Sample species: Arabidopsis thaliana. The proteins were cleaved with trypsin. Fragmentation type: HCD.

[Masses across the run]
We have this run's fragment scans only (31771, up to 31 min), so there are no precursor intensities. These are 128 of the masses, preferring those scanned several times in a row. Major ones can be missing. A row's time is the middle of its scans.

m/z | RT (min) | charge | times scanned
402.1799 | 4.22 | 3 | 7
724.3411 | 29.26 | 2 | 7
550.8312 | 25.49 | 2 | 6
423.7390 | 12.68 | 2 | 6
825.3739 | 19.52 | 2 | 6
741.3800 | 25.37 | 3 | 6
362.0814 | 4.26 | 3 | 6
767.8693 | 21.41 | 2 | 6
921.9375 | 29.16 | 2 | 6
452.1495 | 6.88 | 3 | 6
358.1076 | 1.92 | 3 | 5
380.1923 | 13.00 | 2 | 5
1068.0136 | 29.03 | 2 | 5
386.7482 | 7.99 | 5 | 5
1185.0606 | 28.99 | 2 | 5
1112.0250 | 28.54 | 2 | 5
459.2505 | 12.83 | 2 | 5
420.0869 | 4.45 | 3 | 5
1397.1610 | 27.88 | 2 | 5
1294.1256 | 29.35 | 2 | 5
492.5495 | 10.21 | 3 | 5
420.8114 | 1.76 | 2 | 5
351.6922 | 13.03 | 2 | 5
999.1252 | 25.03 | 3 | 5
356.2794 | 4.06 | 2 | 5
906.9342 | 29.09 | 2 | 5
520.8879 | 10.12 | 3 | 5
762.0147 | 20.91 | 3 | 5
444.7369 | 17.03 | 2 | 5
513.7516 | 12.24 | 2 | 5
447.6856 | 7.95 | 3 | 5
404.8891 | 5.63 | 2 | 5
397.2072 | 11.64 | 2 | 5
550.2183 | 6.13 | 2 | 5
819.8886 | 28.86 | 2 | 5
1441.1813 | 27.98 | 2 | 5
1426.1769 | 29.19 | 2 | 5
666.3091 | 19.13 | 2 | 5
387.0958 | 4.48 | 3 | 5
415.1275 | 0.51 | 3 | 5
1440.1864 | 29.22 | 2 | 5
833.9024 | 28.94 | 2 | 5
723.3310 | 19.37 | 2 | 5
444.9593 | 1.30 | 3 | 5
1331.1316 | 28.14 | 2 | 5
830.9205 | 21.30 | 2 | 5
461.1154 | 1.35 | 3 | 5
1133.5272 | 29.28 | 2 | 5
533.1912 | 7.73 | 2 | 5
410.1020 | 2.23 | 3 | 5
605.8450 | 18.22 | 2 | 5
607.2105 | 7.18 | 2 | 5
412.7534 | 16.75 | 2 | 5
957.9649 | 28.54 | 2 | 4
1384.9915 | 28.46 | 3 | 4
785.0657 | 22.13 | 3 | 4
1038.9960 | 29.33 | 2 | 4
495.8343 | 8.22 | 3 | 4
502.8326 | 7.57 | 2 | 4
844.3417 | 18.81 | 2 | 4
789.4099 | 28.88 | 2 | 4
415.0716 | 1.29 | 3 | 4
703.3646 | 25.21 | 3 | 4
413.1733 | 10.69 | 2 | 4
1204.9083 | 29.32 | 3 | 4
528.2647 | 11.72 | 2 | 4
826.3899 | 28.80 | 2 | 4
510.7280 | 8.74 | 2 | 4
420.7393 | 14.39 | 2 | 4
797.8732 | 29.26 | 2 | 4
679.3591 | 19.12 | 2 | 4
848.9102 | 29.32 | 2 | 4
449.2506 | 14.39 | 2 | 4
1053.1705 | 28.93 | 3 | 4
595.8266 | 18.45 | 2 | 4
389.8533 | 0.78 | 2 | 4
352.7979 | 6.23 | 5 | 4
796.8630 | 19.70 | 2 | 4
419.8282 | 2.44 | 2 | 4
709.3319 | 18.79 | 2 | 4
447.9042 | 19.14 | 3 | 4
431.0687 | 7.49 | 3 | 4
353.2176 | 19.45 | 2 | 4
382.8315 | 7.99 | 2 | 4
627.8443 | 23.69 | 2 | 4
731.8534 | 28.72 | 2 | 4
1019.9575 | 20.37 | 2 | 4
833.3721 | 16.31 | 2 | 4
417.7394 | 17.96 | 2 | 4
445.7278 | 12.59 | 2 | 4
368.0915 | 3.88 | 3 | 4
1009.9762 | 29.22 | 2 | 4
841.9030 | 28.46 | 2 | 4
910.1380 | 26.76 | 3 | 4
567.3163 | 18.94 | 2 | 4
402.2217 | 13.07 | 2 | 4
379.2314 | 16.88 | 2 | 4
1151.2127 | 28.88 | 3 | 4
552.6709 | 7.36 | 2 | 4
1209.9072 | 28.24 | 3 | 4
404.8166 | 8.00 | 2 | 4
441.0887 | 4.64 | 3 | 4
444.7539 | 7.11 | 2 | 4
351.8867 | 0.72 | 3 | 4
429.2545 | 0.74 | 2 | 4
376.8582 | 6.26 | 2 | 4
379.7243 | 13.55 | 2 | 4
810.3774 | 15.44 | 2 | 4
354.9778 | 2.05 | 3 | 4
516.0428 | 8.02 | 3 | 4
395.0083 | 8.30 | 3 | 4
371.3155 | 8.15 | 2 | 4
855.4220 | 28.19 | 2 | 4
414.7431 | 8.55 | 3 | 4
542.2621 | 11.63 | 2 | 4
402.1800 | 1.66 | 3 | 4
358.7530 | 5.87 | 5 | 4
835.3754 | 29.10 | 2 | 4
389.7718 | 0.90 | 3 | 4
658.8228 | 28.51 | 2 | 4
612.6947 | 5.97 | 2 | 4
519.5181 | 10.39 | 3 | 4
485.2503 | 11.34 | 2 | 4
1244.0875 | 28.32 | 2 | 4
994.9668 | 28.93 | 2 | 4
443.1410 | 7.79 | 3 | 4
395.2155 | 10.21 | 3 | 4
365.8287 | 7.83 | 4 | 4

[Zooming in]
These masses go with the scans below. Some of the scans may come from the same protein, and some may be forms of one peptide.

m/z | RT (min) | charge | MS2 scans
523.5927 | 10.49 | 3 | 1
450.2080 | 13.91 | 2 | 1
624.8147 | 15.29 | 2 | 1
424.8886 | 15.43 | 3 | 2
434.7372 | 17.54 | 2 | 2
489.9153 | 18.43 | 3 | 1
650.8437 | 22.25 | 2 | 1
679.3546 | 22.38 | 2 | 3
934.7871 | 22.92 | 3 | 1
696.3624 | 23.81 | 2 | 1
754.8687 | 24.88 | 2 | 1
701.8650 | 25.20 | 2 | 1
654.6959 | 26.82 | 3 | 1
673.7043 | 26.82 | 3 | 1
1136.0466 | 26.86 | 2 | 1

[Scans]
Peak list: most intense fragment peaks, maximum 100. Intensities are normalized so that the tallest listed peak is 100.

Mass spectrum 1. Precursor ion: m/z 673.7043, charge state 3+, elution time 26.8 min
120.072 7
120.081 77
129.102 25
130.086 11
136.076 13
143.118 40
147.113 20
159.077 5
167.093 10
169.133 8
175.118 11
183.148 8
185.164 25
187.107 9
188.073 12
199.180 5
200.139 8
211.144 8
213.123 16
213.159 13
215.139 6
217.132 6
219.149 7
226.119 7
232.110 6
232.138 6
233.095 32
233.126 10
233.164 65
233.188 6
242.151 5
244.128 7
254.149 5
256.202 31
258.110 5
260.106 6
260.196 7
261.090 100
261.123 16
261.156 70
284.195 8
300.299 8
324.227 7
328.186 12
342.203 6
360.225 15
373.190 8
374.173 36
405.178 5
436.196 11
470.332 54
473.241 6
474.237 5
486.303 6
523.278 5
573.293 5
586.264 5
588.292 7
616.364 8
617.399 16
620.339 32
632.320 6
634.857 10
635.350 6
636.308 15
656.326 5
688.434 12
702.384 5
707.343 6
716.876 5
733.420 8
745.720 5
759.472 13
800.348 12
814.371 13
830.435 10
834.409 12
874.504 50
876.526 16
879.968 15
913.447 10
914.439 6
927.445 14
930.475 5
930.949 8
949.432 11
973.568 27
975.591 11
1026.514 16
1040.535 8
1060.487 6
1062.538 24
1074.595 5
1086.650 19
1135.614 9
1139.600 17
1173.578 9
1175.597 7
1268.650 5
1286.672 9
Proposed peptide: LFVLDYH[Carbamidomethyl]DLLLPYVNK (tentative, 60%); LFVLD[Carbamidomethyl]YHDLLLPYVNK (speculative, 10%)
Localization is not certain.
Protein: Lipoxygenase 2, chloroplastic (LOX2, P38418), if the peptide is right
Peak identities under the best match: imm(F) = 120.081, b2 = 261.156, a2 = 233.164, y5 = 620.339, y1-H2O = 129.102, y1 = 147.113, b14 2+ = 879.968, b3 = 360.225, imm(Y) = 136.076, int. VLD = 328.186, y1-NH3 = 130.086, b13 2+ = 830.435, y10 2+ = 634.857, b10 = 1286.672, b9 = 1173.578, y6 = 733.420, int. LLP = 324.227, y2-NH3 = 244.128, b7 2+ = 473.241, b8 = 1060.487, b10-H2O = 1268.650, y4 = 523.278, y9 = 1074.595

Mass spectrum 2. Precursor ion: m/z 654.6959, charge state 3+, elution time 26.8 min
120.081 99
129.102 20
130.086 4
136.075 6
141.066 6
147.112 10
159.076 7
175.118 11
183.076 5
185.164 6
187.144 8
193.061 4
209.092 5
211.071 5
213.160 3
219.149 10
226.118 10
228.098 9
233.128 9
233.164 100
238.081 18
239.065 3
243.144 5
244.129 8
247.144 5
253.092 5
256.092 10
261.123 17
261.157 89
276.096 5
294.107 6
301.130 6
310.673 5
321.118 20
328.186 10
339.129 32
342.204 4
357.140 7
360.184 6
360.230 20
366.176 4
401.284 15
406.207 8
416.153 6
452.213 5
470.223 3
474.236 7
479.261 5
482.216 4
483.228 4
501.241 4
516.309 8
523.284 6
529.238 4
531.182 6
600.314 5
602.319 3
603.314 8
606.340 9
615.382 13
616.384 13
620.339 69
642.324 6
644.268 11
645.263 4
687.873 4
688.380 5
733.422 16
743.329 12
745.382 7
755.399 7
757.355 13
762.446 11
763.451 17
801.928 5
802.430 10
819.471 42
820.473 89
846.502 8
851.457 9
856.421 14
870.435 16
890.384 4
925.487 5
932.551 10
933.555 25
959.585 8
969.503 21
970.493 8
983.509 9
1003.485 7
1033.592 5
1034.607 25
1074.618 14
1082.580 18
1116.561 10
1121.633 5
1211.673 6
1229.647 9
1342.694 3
Proposed peptide: LFVLDYHDLLLPYVNK (firm, 99%)
Protein: Lipoxygenase 2, chloroplastic (LOX2, P38418)
Peak identities: a2 = 233.164, imm(F) = 120.081, b2 = 261.157, y5 = 620.339, b3 = 360.230, y1-H2O = 129.102, int. PY = 261.123, b7-H2O = 870.435, y6 = 733.422, y9 = 1074.618, b9 = 1116.561, int. VLD = 328.186, int. FV-CO = 219.149, y1 = 147.112, b13 2+ isotope = 802.430, int. PY-CO = 233.128, y10 2+ = 606.340, b10 = 1229.647, b14 2+ = 851.457, y7 = 846.502, y2-NH3 = 244.129, y8 = 959.585, y5-NH3 = 603.314, b8 = 1003.485, y12 2+ = 745.382, int. PYVN = 474.236, y4 = 523.284, int. VL-CO = 185.164, imm(Y) = 136.075, int. YH = 301.130, y10 = 1211.673, int. DYHD = 531.182, int. DYH = 416.153, int. FV = 247.144, int. HDLL = 479.261, b13 2+ = 801.928, y5 2+ = 310.673, y11 2+ isotope = 688.380, int. HD = 253.092, y2-H2O = 243.144, y11 2+ = 687.873, int. LDYH = 529.238, y1-NH3 = 130.086, int. DLL = 342.204, int. HDL = 366.176, int. VL = 213.160

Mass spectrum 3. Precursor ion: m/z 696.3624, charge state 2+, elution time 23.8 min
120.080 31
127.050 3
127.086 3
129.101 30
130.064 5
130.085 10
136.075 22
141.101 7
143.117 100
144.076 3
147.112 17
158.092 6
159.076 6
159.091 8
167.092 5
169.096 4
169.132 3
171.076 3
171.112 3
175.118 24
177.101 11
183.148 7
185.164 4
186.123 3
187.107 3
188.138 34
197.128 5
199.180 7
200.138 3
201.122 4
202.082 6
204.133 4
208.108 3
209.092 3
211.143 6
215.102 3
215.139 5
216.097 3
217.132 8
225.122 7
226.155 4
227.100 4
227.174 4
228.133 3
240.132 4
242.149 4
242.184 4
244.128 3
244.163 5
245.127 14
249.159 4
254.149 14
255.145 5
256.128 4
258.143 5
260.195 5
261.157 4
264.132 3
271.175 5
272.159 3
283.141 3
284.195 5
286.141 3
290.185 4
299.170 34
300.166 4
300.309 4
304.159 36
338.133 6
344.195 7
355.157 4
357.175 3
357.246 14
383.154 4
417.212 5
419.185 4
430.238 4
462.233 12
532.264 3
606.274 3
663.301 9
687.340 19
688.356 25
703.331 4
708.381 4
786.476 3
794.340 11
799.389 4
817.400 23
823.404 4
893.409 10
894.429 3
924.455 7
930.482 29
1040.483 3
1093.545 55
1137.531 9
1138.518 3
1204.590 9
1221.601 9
Proposed peptide: [Carbamidomethyl]-LQYLEGVIDER (good, 90%)
Protein: Lipoxygenase 2, chloroplastic (LOX2, P38418)
Peak identities: a1 = 143.117, y9 = 1093.545, y2 = 304.159, b2 = 299.170, y8 = 930.482, y6 = 688.356, y1 = 175.118, y7 = 817.400, imm(Y) = 136.075, b3 = 462.233, y10 = 1221.601, y1-NH3 = 158.092, a2 = 271.175, y3 = 419.185, y7-H2O = 799.389, b1 = 171.112, y4 = 532.264

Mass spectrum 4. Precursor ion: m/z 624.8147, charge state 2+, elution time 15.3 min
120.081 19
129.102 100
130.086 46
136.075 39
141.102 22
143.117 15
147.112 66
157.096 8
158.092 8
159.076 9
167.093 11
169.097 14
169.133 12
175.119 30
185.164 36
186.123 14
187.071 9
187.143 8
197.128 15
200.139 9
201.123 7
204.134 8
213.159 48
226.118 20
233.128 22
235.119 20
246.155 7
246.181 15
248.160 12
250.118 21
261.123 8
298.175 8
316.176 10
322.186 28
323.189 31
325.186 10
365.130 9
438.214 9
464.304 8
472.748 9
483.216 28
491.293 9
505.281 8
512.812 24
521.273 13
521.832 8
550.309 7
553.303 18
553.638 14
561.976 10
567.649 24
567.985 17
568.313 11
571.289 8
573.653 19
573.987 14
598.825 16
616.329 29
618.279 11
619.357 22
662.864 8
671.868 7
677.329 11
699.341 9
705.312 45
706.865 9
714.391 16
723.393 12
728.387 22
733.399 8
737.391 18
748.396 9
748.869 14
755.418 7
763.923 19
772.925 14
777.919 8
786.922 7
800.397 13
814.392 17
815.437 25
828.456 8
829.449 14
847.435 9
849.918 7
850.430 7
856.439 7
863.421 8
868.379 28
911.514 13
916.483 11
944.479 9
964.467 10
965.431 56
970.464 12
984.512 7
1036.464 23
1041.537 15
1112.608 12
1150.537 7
Proposed peptide: VLAPYSAED[Carbamidomethyl]AR (tentative, 40%); VLAPYSAE[Carbamidomethyl]DAR (speculative, 35%)
Localization is not certain.
Protein: Pyruvate dehydrogenase E1 component subunit beta-1, mitochondrial (PDH2, Q38799), if the peptide is right
Peak identities under the best match: y8 = 965.431, b2 = 213.159, y6 = 705.312, imm(Y) = 136.075, a2 = 185.164, y1 = 175.119, y8 2+ = 483.216, y7 = 868.379, y9 = 1036.464, y5 = 618.279, y1-NH3 = 158.092, y2 = 246.155

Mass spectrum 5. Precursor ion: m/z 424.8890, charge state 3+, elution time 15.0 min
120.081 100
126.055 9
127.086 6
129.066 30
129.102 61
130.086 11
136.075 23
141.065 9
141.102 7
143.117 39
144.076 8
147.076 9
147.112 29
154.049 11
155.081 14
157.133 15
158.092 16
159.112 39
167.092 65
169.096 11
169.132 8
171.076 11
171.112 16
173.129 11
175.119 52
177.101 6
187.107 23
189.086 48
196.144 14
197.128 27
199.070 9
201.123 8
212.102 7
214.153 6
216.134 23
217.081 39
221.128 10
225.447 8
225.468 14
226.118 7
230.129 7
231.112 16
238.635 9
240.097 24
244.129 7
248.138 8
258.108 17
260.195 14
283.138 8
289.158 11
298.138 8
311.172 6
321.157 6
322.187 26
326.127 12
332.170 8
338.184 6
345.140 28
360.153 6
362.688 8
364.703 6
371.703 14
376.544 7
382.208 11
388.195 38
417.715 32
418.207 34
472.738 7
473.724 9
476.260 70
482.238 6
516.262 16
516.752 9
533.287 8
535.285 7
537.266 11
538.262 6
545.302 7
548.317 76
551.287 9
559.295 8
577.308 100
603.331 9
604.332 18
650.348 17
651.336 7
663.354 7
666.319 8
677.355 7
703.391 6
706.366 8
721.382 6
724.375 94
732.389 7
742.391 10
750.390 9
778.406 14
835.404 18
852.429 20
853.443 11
Proposed peptide: QLSAMH[Carbamidomethyl]PIYR (tentative, 40%)
Protein: Lipoxygenase 2, chloroplastic (LOX2, P38418), if the peptide is right
Peak identities: y4 = 548.317, y1 = 175.119, imm(Y) = 136.075, y8 2+ = 516.262, y1-NH3 = 158.092, y5 2+ = 371.703, b4-H2O = 382.208, y5 = 742.391, y7 2+ = 472.738, a2 = 214.153, b3-H2O = 311.172, y2-NH3 = 321.157, y2 = 338.184

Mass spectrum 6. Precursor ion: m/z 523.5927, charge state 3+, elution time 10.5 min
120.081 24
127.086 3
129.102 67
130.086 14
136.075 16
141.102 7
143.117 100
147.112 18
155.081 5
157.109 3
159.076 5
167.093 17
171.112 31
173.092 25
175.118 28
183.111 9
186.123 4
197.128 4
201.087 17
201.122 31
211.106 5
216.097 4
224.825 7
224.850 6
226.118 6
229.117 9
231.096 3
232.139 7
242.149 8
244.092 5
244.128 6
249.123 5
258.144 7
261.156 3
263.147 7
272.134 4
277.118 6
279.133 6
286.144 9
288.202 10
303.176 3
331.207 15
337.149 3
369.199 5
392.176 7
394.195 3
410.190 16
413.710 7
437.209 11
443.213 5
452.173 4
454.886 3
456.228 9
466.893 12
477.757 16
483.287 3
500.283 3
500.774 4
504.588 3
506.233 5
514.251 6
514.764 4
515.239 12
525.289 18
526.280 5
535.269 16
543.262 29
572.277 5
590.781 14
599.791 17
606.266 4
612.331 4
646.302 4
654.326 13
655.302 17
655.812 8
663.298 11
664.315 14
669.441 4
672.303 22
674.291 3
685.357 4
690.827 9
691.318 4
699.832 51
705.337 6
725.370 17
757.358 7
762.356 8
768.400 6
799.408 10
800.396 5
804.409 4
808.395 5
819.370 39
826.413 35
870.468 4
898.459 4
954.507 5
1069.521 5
Proposed peptide: GLAEEDKTAEH[Carbamidomethyl]GVR (fair, 75%)
Protein: Lipoxygenase 2, chloroplastic (LOX2, P38418), if the peptide is right
Peak identities: a2 = 143.117, y12 2+ = 699.832, y7 = 826.413, b2 = 171.112, y1 = 175.118, y4 = 525.289, y11-H2O 2+ = 655.302, y6 = 725.370, y10 2+ = 599.791, y9 2+ = 535.269, y8 2+ = 477.757, y3 = 331.207, y10-H2O 2+ = 590.781, y11 2+ = 664.315, y5 = 654.326, y12 3+ = 466.893, y12-H2O 2+ = 690.827, b3 = 242.149, y7 2+ = 413.710, y4 2+ = 263.147, y11 3+ = 443.213, y7-H2O = 808.395, y8 = 954.507, y12-NH3 2+ = 691.318, y13 3+ = 504.588, y1-H2O = 157.109

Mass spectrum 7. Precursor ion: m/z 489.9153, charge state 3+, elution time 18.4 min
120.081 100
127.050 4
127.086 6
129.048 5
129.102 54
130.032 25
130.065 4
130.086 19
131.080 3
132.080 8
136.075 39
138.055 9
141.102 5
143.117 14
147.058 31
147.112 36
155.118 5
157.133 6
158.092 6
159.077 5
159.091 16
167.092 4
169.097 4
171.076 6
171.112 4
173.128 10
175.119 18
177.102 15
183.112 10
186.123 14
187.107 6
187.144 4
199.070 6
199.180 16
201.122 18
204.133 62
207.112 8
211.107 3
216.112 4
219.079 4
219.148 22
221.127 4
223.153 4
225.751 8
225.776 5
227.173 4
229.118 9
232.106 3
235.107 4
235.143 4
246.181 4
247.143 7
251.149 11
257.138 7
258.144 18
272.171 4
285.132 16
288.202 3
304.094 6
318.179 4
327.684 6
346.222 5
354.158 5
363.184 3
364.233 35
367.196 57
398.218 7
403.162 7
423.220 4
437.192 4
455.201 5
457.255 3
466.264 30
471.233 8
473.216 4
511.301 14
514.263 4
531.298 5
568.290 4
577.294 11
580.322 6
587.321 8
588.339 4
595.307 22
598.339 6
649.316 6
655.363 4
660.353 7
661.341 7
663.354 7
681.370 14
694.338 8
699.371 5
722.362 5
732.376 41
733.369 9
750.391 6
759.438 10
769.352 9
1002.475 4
Proposed peptide: LIHFSTC[Propionamide]EVYGK (good, 90%)
Protein: UDP-D-apiose/UDP-D-xylose synthase 1 (AXS1, Q9ZUY6) (or a close relative)
Peak identities: imm(F) = 120.081, y2 = 204.133, y3 = 367.196, y1-H2O = 129.102, imm(Y) = 136.075, y1 = 147.112, b3 = 364.233, y4 = 466.264, y5 = 595.307, y1-NH3 = 130.086, int. EV-CO = 201.122, a2 = 199.180, int. HF = 285.132, b6-H2O = 681.370, y2-H2O = 186.123, b4 = 511.301, y5-H2O = 577.294, int. IH = 251.149, int. EV = 229.118, y6 = 769.352, int. FS-CO = 207.112, int. C[Propionamide]EV = 403.162, int. IHF = 398.218, int. HF-CO = 257.138, b5-H2O = 580.322, y2-NH3 = 187.107, int. C[Propionamide]E = 304.094, b3-H2O = 346.222, int. HFST = 473.216, int. FS = 235.107, b2 = 227.173, int. IH-CO = 223.153, b8 = 1002.475, int. EV-H2O = 211.107

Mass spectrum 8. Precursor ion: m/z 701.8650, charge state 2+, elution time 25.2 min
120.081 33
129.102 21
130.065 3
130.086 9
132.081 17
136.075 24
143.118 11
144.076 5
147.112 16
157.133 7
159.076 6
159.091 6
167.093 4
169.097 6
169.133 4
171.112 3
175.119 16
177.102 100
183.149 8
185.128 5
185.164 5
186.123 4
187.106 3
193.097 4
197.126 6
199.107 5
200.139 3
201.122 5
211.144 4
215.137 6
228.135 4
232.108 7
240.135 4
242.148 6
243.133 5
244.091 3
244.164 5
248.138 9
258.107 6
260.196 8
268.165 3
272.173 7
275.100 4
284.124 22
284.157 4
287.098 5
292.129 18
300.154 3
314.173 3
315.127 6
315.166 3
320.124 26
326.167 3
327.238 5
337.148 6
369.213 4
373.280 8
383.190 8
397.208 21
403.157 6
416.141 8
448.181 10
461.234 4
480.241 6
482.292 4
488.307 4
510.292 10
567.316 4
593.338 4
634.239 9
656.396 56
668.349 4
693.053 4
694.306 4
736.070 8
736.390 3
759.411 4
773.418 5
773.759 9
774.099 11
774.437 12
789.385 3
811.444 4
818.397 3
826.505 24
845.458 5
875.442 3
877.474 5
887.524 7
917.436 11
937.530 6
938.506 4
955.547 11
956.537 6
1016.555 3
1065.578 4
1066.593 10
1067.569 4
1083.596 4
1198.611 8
Proposed peptide: [Carbamidomethyl]-FDQEGLPADLIK (fair, 70%); FD[Carbamidomethyl]QEGLPADLIK (speculative, 5%)
Localization is not certain.
Protein: Lipoxygenase 2, chloroplastic (LOX2, P38418), if the peptide is right
Peak identities under the best match: a1 = 177.102, y6 = 656.396, imm(F) = 120.081, b2 = 320.124, y8 = 826.505, int. PAD = 284.124, y1-H2O = 129.102, int. EGLP = 397.208, a2 = 292.129, y1 = 147.112, y9 = 955.547, int. GL-CO = 143.118, int. PADLI = 510.292, b3 = 448.181, b5 = 634.239, y1-NH3 = 130.086, y2 = 260.196, y3 = 373.280, int. LP-CO = 183.149, int. QE = 258.107, int. PA = 169.097, int. QEG = 315.127, y9-H2O = 937.530, y4 = 488.307, int. LP = 211.144, y10 = 1083.596, int. DQ = 244.091, int. GLP = 268.165, int. GL = 171.112, int. EGL = 300.154

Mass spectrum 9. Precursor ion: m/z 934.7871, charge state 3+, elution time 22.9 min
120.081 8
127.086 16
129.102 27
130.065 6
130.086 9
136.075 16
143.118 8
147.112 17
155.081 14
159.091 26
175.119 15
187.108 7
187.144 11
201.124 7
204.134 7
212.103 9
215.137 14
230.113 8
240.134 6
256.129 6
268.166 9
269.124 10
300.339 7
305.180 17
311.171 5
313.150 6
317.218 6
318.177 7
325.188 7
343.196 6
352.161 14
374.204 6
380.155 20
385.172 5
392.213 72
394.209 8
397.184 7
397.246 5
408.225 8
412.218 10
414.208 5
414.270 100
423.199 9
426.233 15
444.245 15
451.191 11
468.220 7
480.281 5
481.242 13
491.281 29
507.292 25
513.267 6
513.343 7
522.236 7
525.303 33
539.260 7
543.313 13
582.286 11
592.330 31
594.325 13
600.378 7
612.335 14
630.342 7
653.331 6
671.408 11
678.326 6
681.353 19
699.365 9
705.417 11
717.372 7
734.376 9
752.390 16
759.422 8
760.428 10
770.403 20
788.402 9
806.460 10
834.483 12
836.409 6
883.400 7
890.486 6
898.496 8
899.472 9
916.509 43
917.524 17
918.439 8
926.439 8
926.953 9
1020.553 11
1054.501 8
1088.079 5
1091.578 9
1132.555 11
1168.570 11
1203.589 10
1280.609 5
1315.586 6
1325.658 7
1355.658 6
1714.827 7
Proposed peptide: GPNGAAAGVGAQHSQC[Propionamide]YAAWYASVPGLK (fair, 65%)
Protein: Pyruvate dehydrogenase E1 component subunit beta-1, mitochondrial (PDH2, Q38799), if the peptide is right
Peak identities: y4 = 414.270, y1-H2O = 129.102, imm(W) = 159.091, b5-NH3 = 380.155, y1 = 147.112, a2 = 127.086, imm(Y) = 136.075, b2 = 155.081, y8 = 834.483, b6-NH3 = 451.191, y7 = 671.408, y9 = 1020.553, y21 2+ = 1132.555, b3 = 269.124, y23 2+ = 1203.589, y10 = 1091.578, int. PGL = 268.166, y1-NH3 = 130.086, y16 2+ = 926.439, y19 2+ = 1054.501, b7-NH3 = 522.236, y6 = 600.378, b7 = 539.260, b19-NH3 2+ = 883.400, b6 = 468.220, y5 = 513.343, b5 = 397.184, y15 = 1714.827, b9-NH3 = 678.326, y3 = 317.218, y4-NH3 = 397.246

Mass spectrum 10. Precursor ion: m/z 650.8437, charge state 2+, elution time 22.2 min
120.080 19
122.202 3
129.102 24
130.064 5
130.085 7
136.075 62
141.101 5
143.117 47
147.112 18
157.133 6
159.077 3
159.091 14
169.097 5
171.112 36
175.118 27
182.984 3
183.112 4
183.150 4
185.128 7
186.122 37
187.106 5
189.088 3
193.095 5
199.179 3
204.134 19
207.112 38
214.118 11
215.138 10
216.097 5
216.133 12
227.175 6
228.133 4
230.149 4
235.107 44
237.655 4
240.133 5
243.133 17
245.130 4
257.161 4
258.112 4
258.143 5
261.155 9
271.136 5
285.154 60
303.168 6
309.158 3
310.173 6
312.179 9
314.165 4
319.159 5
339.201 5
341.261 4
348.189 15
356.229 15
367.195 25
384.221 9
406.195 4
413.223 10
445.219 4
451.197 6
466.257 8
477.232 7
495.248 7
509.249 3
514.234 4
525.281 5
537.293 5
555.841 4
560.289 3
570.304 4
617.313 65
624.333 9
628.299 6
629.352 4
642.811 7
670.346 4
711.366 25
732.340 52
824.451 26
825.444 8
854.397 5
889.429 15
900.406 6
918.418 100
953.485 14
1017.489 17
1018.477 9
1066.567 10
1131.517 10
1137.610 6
Proposed peptide: YALELSSAVYGK (firm, 99%)
Protein: Lipoxygenase 2, chloroplastic (LOX2, P38418)
Peak identities: imm(Y) = 136.075, b2 = 235.107, a2 = 207.112, y2-H2O = 186.122, y8 = 824.451, y7 = 711.366, y3 = 367.195, y1-H2O = 129.102, y2 = 204.134, y1 = 147.112, b3 = 348.189, y9 = 953.485, y10 = 1066.567, y6 = 624.333, y4 = 466.257, y1-NH3 = 130.085, b4 = 477.232, y11 = 1137.610, y10-NH3 2+ = 525.281, int. SAV = 258.143, int. SAV-H2O = 240.133, y2-NH3 = 187.106, y5 = 537.293

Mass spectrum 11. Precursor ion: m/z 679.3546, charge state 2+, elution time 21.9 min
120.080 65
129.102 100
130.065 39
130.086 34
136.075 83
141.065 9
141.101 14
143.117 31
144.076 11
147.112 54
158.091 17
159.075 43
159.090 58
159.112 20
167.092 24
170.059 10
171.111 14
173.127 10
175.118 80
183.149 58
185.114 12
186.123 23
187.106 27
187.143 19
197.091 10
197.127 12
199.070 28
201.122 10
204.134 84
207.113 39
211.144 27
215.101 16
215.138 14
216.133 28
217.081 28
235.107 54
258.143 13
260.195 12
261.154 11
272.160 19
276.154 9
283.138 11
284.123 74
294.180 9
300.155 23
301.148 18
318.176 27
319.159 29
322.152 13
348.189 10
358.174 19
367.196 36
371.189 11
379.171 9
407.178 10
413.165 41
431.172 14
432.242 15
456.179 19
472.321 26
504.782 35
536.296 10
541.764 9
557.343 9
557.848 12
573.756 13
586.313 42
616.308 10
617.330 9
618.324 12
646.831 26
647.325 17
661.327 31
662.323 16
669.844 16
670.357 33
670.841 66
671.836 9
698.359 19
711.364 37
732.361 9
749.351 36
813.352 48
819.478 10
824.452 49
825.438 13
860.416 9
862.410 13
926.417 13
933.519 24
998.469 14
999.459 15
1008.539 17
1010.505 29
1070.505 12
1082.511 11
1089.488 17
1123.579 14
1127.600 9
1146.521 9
Against scan 10, the neutral mass is about 57.02 Da heavier. Shared peaks include scan 10's b2, b3, y1, y2, y3, y7 and y8. Moved by the same mass: that scan's y9 to 1010.505.
Proposed peptide: YALE[Carbamidomethyl]LSSAVYGK (good, 90%)
Protein: Lipoxygenase 2, chloroplastic (LOX2, P38418)
Peak identities: y1-H2O = 129.102, y2 = 204.134, imm(Y) = 136.075, precursor-NH3 2+ = 670.841, y1 = 147.112, b2 = 235.107, y8 = 824.452, a2 = 207.113, y7 = 711.364, y3 = 367.196, y1-NH3 = 130.086, y9 = 1010.505, y2-NH3 = 187.106, y2-H2O = 186.123, int. SAV = 258.143, int. ALE[Carbamidomethyl] = 371.189, b3 = 348.189

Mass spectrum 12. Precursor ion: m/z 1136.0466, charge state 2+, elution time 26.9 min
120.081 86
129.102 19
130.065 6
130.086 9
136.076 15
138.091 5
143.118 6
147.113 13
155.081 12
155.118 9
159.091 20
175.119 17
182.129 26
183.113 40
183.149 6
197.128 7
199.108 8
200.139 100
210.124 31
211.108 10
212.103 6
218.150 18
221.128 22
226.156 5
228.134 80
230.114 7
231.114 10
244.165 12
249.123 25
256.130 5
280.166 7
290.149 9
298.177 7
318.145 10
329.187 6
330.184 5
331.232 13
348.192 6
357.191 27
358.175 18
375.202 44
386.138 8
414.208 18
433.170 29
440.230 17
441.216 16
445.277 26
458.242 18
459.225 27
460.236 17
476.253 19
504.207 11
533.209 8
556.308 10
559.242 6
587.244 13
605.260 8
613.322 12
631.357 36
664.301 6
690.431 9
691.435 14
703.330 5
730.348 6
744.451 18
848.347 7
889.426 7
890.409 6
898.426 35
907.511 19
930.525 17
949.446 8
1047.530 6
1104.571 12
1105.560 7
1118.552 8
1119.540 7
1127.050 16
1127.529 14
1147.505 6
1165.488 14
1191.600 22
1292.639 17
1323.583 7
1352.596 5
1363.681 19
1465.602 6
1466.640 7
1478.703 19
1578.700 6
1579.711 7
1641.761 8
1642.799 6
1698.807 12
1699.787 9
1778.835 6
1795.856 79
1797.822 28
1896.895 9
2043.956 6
Proposed peptide: QVFTPGYDATSC[Propionamide]WLWNLAK (good, 90%)
Protein: Lipoxygenase 2, chloroplastic (LOX2, P38418)
Peak identities: a2 = 200.139, imm(F) = 120.081, b2 = 228.134, y15 = 1795.856, b3 = 375.202, y5 = 631.357, y15 2+ = 898.426, b2-H2O = 210.124, int. PGYD = 433.170, b4-NH3 = 459.225, b3-H2O = 357.191, y4 = 445.277, int. FT = 249.123, y9 = 1191.600, int. FT-CO = 221.128, imm(W) = 159.091, y1-H2O = 129.102, y11 = 1363.681, y12 = 1478.703, b4 = 476.253, y2 = 218.150, b3-NH3 = 358.175, y6 = 744.451, b4-H2O = 458.242, y10 = 1292.639, y7 = 930.525, precursor-H2O 2+ = 1127.050, imm(Y) = 136.076, precursor-NH3 2+ = 1127.529, y3 = 331.232, y1 = 147.113, y8 = 1104.571, int. PG = 155.081, y14 = 1698.807, int. PGYDA = 504.207, b2-NH3 = 211.108, int. FT-H2O = 231.114, int. PGY = 318.145, y16 = 1896.895, y1-NH3 = 130.086, y13 = 1641.761, int. PGYDAT = 605.260, int. TP = 199.108, y15-H2O 2+ = 889.426, b12-H2O = 1323.583, y15-NH3 = 1778.835, b8-H2O = 890.409, y17 = 2043.956, int. VFT = 348.192, int. VFT-H2O = 330.184, int. TPG = 256.130

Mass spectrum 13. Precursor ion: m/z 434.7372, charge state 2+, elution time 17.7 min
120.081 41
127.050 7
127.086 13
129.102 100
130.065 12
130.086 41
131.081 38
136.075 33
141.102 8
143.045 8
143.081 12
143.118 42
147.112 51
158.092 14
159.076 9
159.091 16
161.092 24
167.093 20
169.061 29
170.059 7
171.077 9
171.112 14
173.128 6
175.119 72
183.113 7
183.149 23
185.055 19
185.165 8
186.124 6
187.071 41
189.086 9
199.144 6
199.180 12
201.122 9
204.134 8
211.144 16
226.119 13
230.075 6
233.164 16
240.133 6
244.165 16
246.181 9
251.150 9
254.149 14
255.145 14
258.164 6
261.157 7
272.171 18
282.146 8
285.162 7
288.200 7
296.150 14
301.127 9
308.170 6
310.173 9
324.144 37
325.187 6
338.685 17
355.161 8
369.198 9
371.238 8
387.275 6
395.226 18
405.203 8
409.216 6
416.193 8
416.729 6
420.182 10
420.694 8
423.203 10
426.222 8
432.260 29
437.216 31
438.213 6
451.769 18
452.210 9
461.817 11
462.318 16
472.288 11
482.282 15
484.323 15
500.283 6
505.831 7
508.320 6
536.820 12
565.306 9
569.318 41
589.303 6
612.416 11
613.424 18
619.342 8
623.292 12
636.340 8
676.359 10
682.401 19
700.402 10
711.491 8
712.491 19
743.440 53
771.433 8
Proposed peptide: ADLHEKR (good, 85%)
Protein: Ras-related protein RABF1 (RABF1, Q9CB01)
Peak identities: y1 = 175.119, b2 = 187.071, y4 = 569.318, b4 = 437.216, b2-H2O = 169.061, y3 = 432.260, y5 = 682.401, y1-NH3 = 158.092, a2 = 159.076, precursor-NH3 2+ = 426.222, b3-H2O = 282.146, y4 2+ = 285.162

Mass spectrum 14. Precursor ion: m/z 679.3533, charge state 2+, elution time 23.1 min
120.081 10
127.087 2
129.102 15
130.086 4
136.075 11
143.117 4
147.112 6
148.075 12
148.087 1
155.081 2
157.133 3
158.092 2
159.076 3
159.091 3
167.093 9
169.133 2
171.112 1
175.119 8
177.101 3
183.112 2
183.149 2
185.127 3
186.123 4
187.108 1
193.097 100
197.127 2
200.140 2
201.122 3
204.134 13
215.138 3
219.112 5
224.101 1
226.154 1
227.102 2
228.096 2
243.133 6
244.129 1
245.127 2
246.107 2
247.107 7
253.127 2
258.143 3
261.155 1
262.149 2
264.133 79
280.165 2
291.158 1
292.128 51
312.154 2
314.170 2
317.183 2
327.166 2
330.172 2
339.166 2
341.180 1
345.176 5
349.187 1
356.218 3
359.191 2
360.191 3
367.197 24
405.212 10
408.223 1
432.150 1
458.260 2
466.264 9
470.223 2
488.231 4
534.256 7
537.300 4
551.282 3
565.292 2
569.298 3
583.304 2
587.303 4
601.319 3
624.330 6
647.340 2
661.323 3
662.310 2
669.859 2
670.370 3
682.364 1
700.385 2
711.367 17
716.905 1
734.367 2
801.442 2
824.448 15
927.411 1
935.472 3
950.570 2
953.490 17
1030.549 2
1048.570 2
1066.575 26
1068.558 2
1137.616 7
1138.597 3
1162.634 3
Same precursor as scan 11. A modification may sit on another residue here, which would move the fragments between the two sites. Recurring here: scan 11's y1, y2, y3, y7 and y8.
Proposed peptide: [Carbamidomethyl]-YALELSSAVYGK (good, 85%)
Protein: Lipoxygenase 2, chloroplastic (LOX2, P38418)
Peak identities: a1 = 193.097, a2 = 264.133, b2 = 292.128, y10 = 1066.575, y3 = 367.197, y7 = 711.367, y9 = 953.490, y1-H2O = 129.102, y8 = 824.448, y2 = 204.134, imm(Y) = 136.075, b3 = 405.212, y4 = 466.264, y11 = 1137.616, b4 = 534.256, int. LE = 243.133, y1 = 147.112, y6 = 624.330, int. SSAV = 345.176, y5 = 537.300, y2-H2O = 186.123, int. AV-CO = 143.117, y1-NH3 = 130.086, y9-H2O = 935.472, int. AL-CO = 157.133, int. AL = 185.127, int. LE-CO = 215.138, int. SA = 159.076, int. LEL = 356.218, int. SAV = 258.143, int. LS = 201.122, b5 = 647.340, int. ALE = 314.170, int. LS-H2O = 183.112, b6 = 734.367, int. LSSA = 359.191, int. SSA-H2O = 228.096, y10-H2O = 1048.570, int. SSA = 246.107, y2-NH3 = 187.108, y3-H2O = 349.187, int. AV = 171.112

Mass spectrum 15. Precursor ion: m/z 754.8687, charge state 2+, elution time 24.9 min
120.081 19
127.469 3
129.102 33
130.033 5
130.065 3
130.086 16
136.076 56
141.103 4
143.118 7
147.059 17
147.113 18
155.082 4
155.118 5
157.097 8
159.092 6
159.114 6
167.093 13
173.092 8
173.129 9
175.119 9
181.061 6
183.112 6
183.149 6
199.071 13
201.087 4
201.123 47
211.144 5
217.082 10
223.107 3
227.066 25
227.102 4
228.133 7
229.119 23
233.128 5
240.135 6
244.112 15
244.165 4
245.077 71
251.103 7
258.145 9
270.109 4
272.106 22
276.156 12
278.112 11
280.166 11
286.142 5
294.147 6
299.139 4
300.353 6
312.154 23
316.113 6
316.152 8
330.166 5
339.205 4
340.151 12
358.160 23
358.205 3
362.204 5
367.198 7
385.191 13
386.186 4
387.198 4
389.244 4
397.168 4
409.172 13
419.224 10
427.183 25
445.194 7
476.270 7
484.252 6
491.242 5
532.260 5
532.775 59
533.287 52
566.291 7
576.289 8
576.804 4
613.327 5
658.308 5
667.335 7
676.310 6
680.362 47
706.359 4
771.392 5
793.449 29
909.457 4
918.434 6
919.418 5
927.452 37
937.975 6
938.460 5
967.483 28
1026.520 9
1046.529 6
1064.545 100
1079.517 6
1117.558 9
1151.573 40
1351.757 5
Proposed peptide: EDISPC[Propionamide]IFGSIEK (good, 90%)
Protein: UDP-D-apiose/UDP-D-xylose synthase 1 (AXS1, Q9ZUY6) (or a close relative)
Peak identities: y9 = 1064.545, b2 = 245.077, y9 2+ = 532.775, y5 = 533.287, y6 = 680.362, int. IS = 201.123, y10 = 1151.573, y1-H2O = 129.102, y7 = 793.449, y8 = 967.483, b4-H2O = 427.183, b2-H2O = 227.066, b3 = 358.160, int. DI = 229.119, int. PC[Propionamide] = 272.106, imm(F) = 120.081, y1 = 147.113, y1-NH3 = 130.086, int. PC[Propionamide]-CO = 244.112, int. PC[Propionamide]I = 385.191, y2 = 276.156, b3-H2O = 340.151, a2 = 217.082, y2-H2O = 258.145, int. IS-CO = 173.129, y10 2+ = 576.289, int. DIS = 316.152, y4 = 476.270, b4 = 445.194, y9-H2O = 1046.529, int. PC[Propionamide]IFGS = 676.310, int. IS-H2O = 183.112, y8 2+ = 484.252, int. PC[Propionamide]IF = 532.260, a3 = 330.166, y3 = 389.244

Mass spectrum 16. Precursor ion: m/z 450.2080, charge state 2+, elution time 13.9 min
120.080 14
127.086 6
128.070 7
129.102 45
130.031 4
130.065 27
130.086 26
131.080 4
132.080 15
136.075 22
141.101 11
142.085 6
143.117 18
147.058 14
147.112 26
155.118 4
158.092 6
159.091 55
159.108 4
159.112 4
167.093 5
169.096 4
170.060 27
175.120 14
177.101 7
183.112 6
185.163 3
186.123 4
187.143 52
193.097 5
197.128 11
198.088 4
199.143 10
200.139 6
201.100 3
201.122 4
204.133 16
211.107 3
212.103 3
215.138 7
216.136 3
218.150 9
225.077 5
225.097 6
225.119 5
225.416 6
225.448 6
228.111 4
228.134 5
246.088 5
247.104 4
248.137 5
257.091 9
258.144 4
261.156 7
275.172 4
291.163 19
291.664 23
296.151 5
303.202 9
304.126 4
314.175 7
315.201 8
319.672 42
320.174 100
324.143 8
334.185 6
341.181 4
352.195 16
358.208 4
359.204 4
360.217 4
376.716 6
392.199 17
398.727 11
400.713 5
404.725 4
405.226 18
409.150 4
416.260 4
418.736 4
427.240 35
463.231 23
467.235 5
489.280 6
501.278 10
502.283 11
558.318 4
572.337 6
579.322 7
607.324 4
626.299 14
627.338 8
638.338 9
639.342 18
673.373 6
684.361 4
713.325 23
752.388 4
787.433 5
Proposed peptide: WSYAC[Propionamide]AK (good, 90%)
Protein: UDP-D-apiose/UDP-D-xylose synthase 1 (AXS1, Q9ZUY6) (or a close relative)
Peak identities: imm(W) = 159.091, y1-H2O = 129.102, y1 = 147.112, y1-NH3 = 130.086, y4 = 463.231, y6 = 713.325, imm(Y) = 136.075, y3 = 392.199, y5 = 626.299, y2 = 218.150, y2-H2O = 200.139, y2-NH3 = 201.122

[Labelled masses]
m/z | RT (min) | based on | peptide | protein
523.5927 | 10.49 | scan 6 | GLAEEDKTAEH[Carbamidomethyl]GVR (uncertain) | LOX2, if the peptide is right
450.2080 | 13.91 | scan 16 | WSYAC[Propionamide]AK | AXS1 (or a close relative)
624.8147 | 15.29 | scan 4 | VLAPYSAED[Carbamidomethyl]AR (only a guess) | PDH2, if the peptide is right
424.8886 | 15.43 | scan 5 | QLSAMH[Carbamidomethyl]PIYR (only a guess) | LOX2, if the peptide is right
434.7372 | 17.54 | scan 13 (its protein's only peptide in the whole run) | ADLHEKR | RABF1 (rests on one peptide)
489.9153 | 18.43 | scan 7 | LIHFSTC[Propionamide]EVYGK | AXS1 (or a close relative)
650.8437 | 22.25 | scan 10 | YALELSSAVYGK | LOX2
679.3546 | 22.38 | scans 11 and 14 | YALE[Carbamidomethyl]LSSAVYGK | LOX2
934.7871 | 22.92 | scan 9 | GPNGAAAGVGAQHSQC[Propionamide]YAAWYASVPGLK (uncertain) | PDH2, if the peptide is right
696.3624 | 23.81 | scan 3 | [Carbamidomethyl]-LQYLEGVIDER | LOX2
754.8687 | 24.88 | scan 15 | EDISPC[Propionamide]IFGSIEK | AXS1 (or a close relative)
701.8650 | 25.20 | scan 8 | [Carbamidomethyl]-FDQEGLPADLIK (uncertain) | LOX2, if the peptide is right
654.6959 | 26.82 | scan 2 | LFVLDYHDLLLPYVNK | LOX2
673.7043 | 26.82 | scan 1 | LFVLDYH[Carbamidomethyl]DLLLPYVNK (uncertain) | LOX2, if the peptide is right
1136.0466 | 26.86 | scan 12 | QVFTPGYDATSC[Propionamide]WLWNLAK | LOX2

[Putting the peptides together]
- Scans 2, 3, 10, 11, 12 and 14: 4 peptides of Lipoxygenase 2, chloroplastic (LOX2, P38418). These scans cover residues 461-476, 520-538, 617-628 and 847-857 of its 896 residues. Scans 1, 5, 6 and 8 may belong here too.
- Scans 7, 15 and 16: 3 peptides of UDP-D-apiose/UDP-D-xylose synthase 1 (AXS1, Q9ZUY6). These scans cover residues 134-145, 168-180 and 183-189 of its 389 residues. Each could also come from a close relative.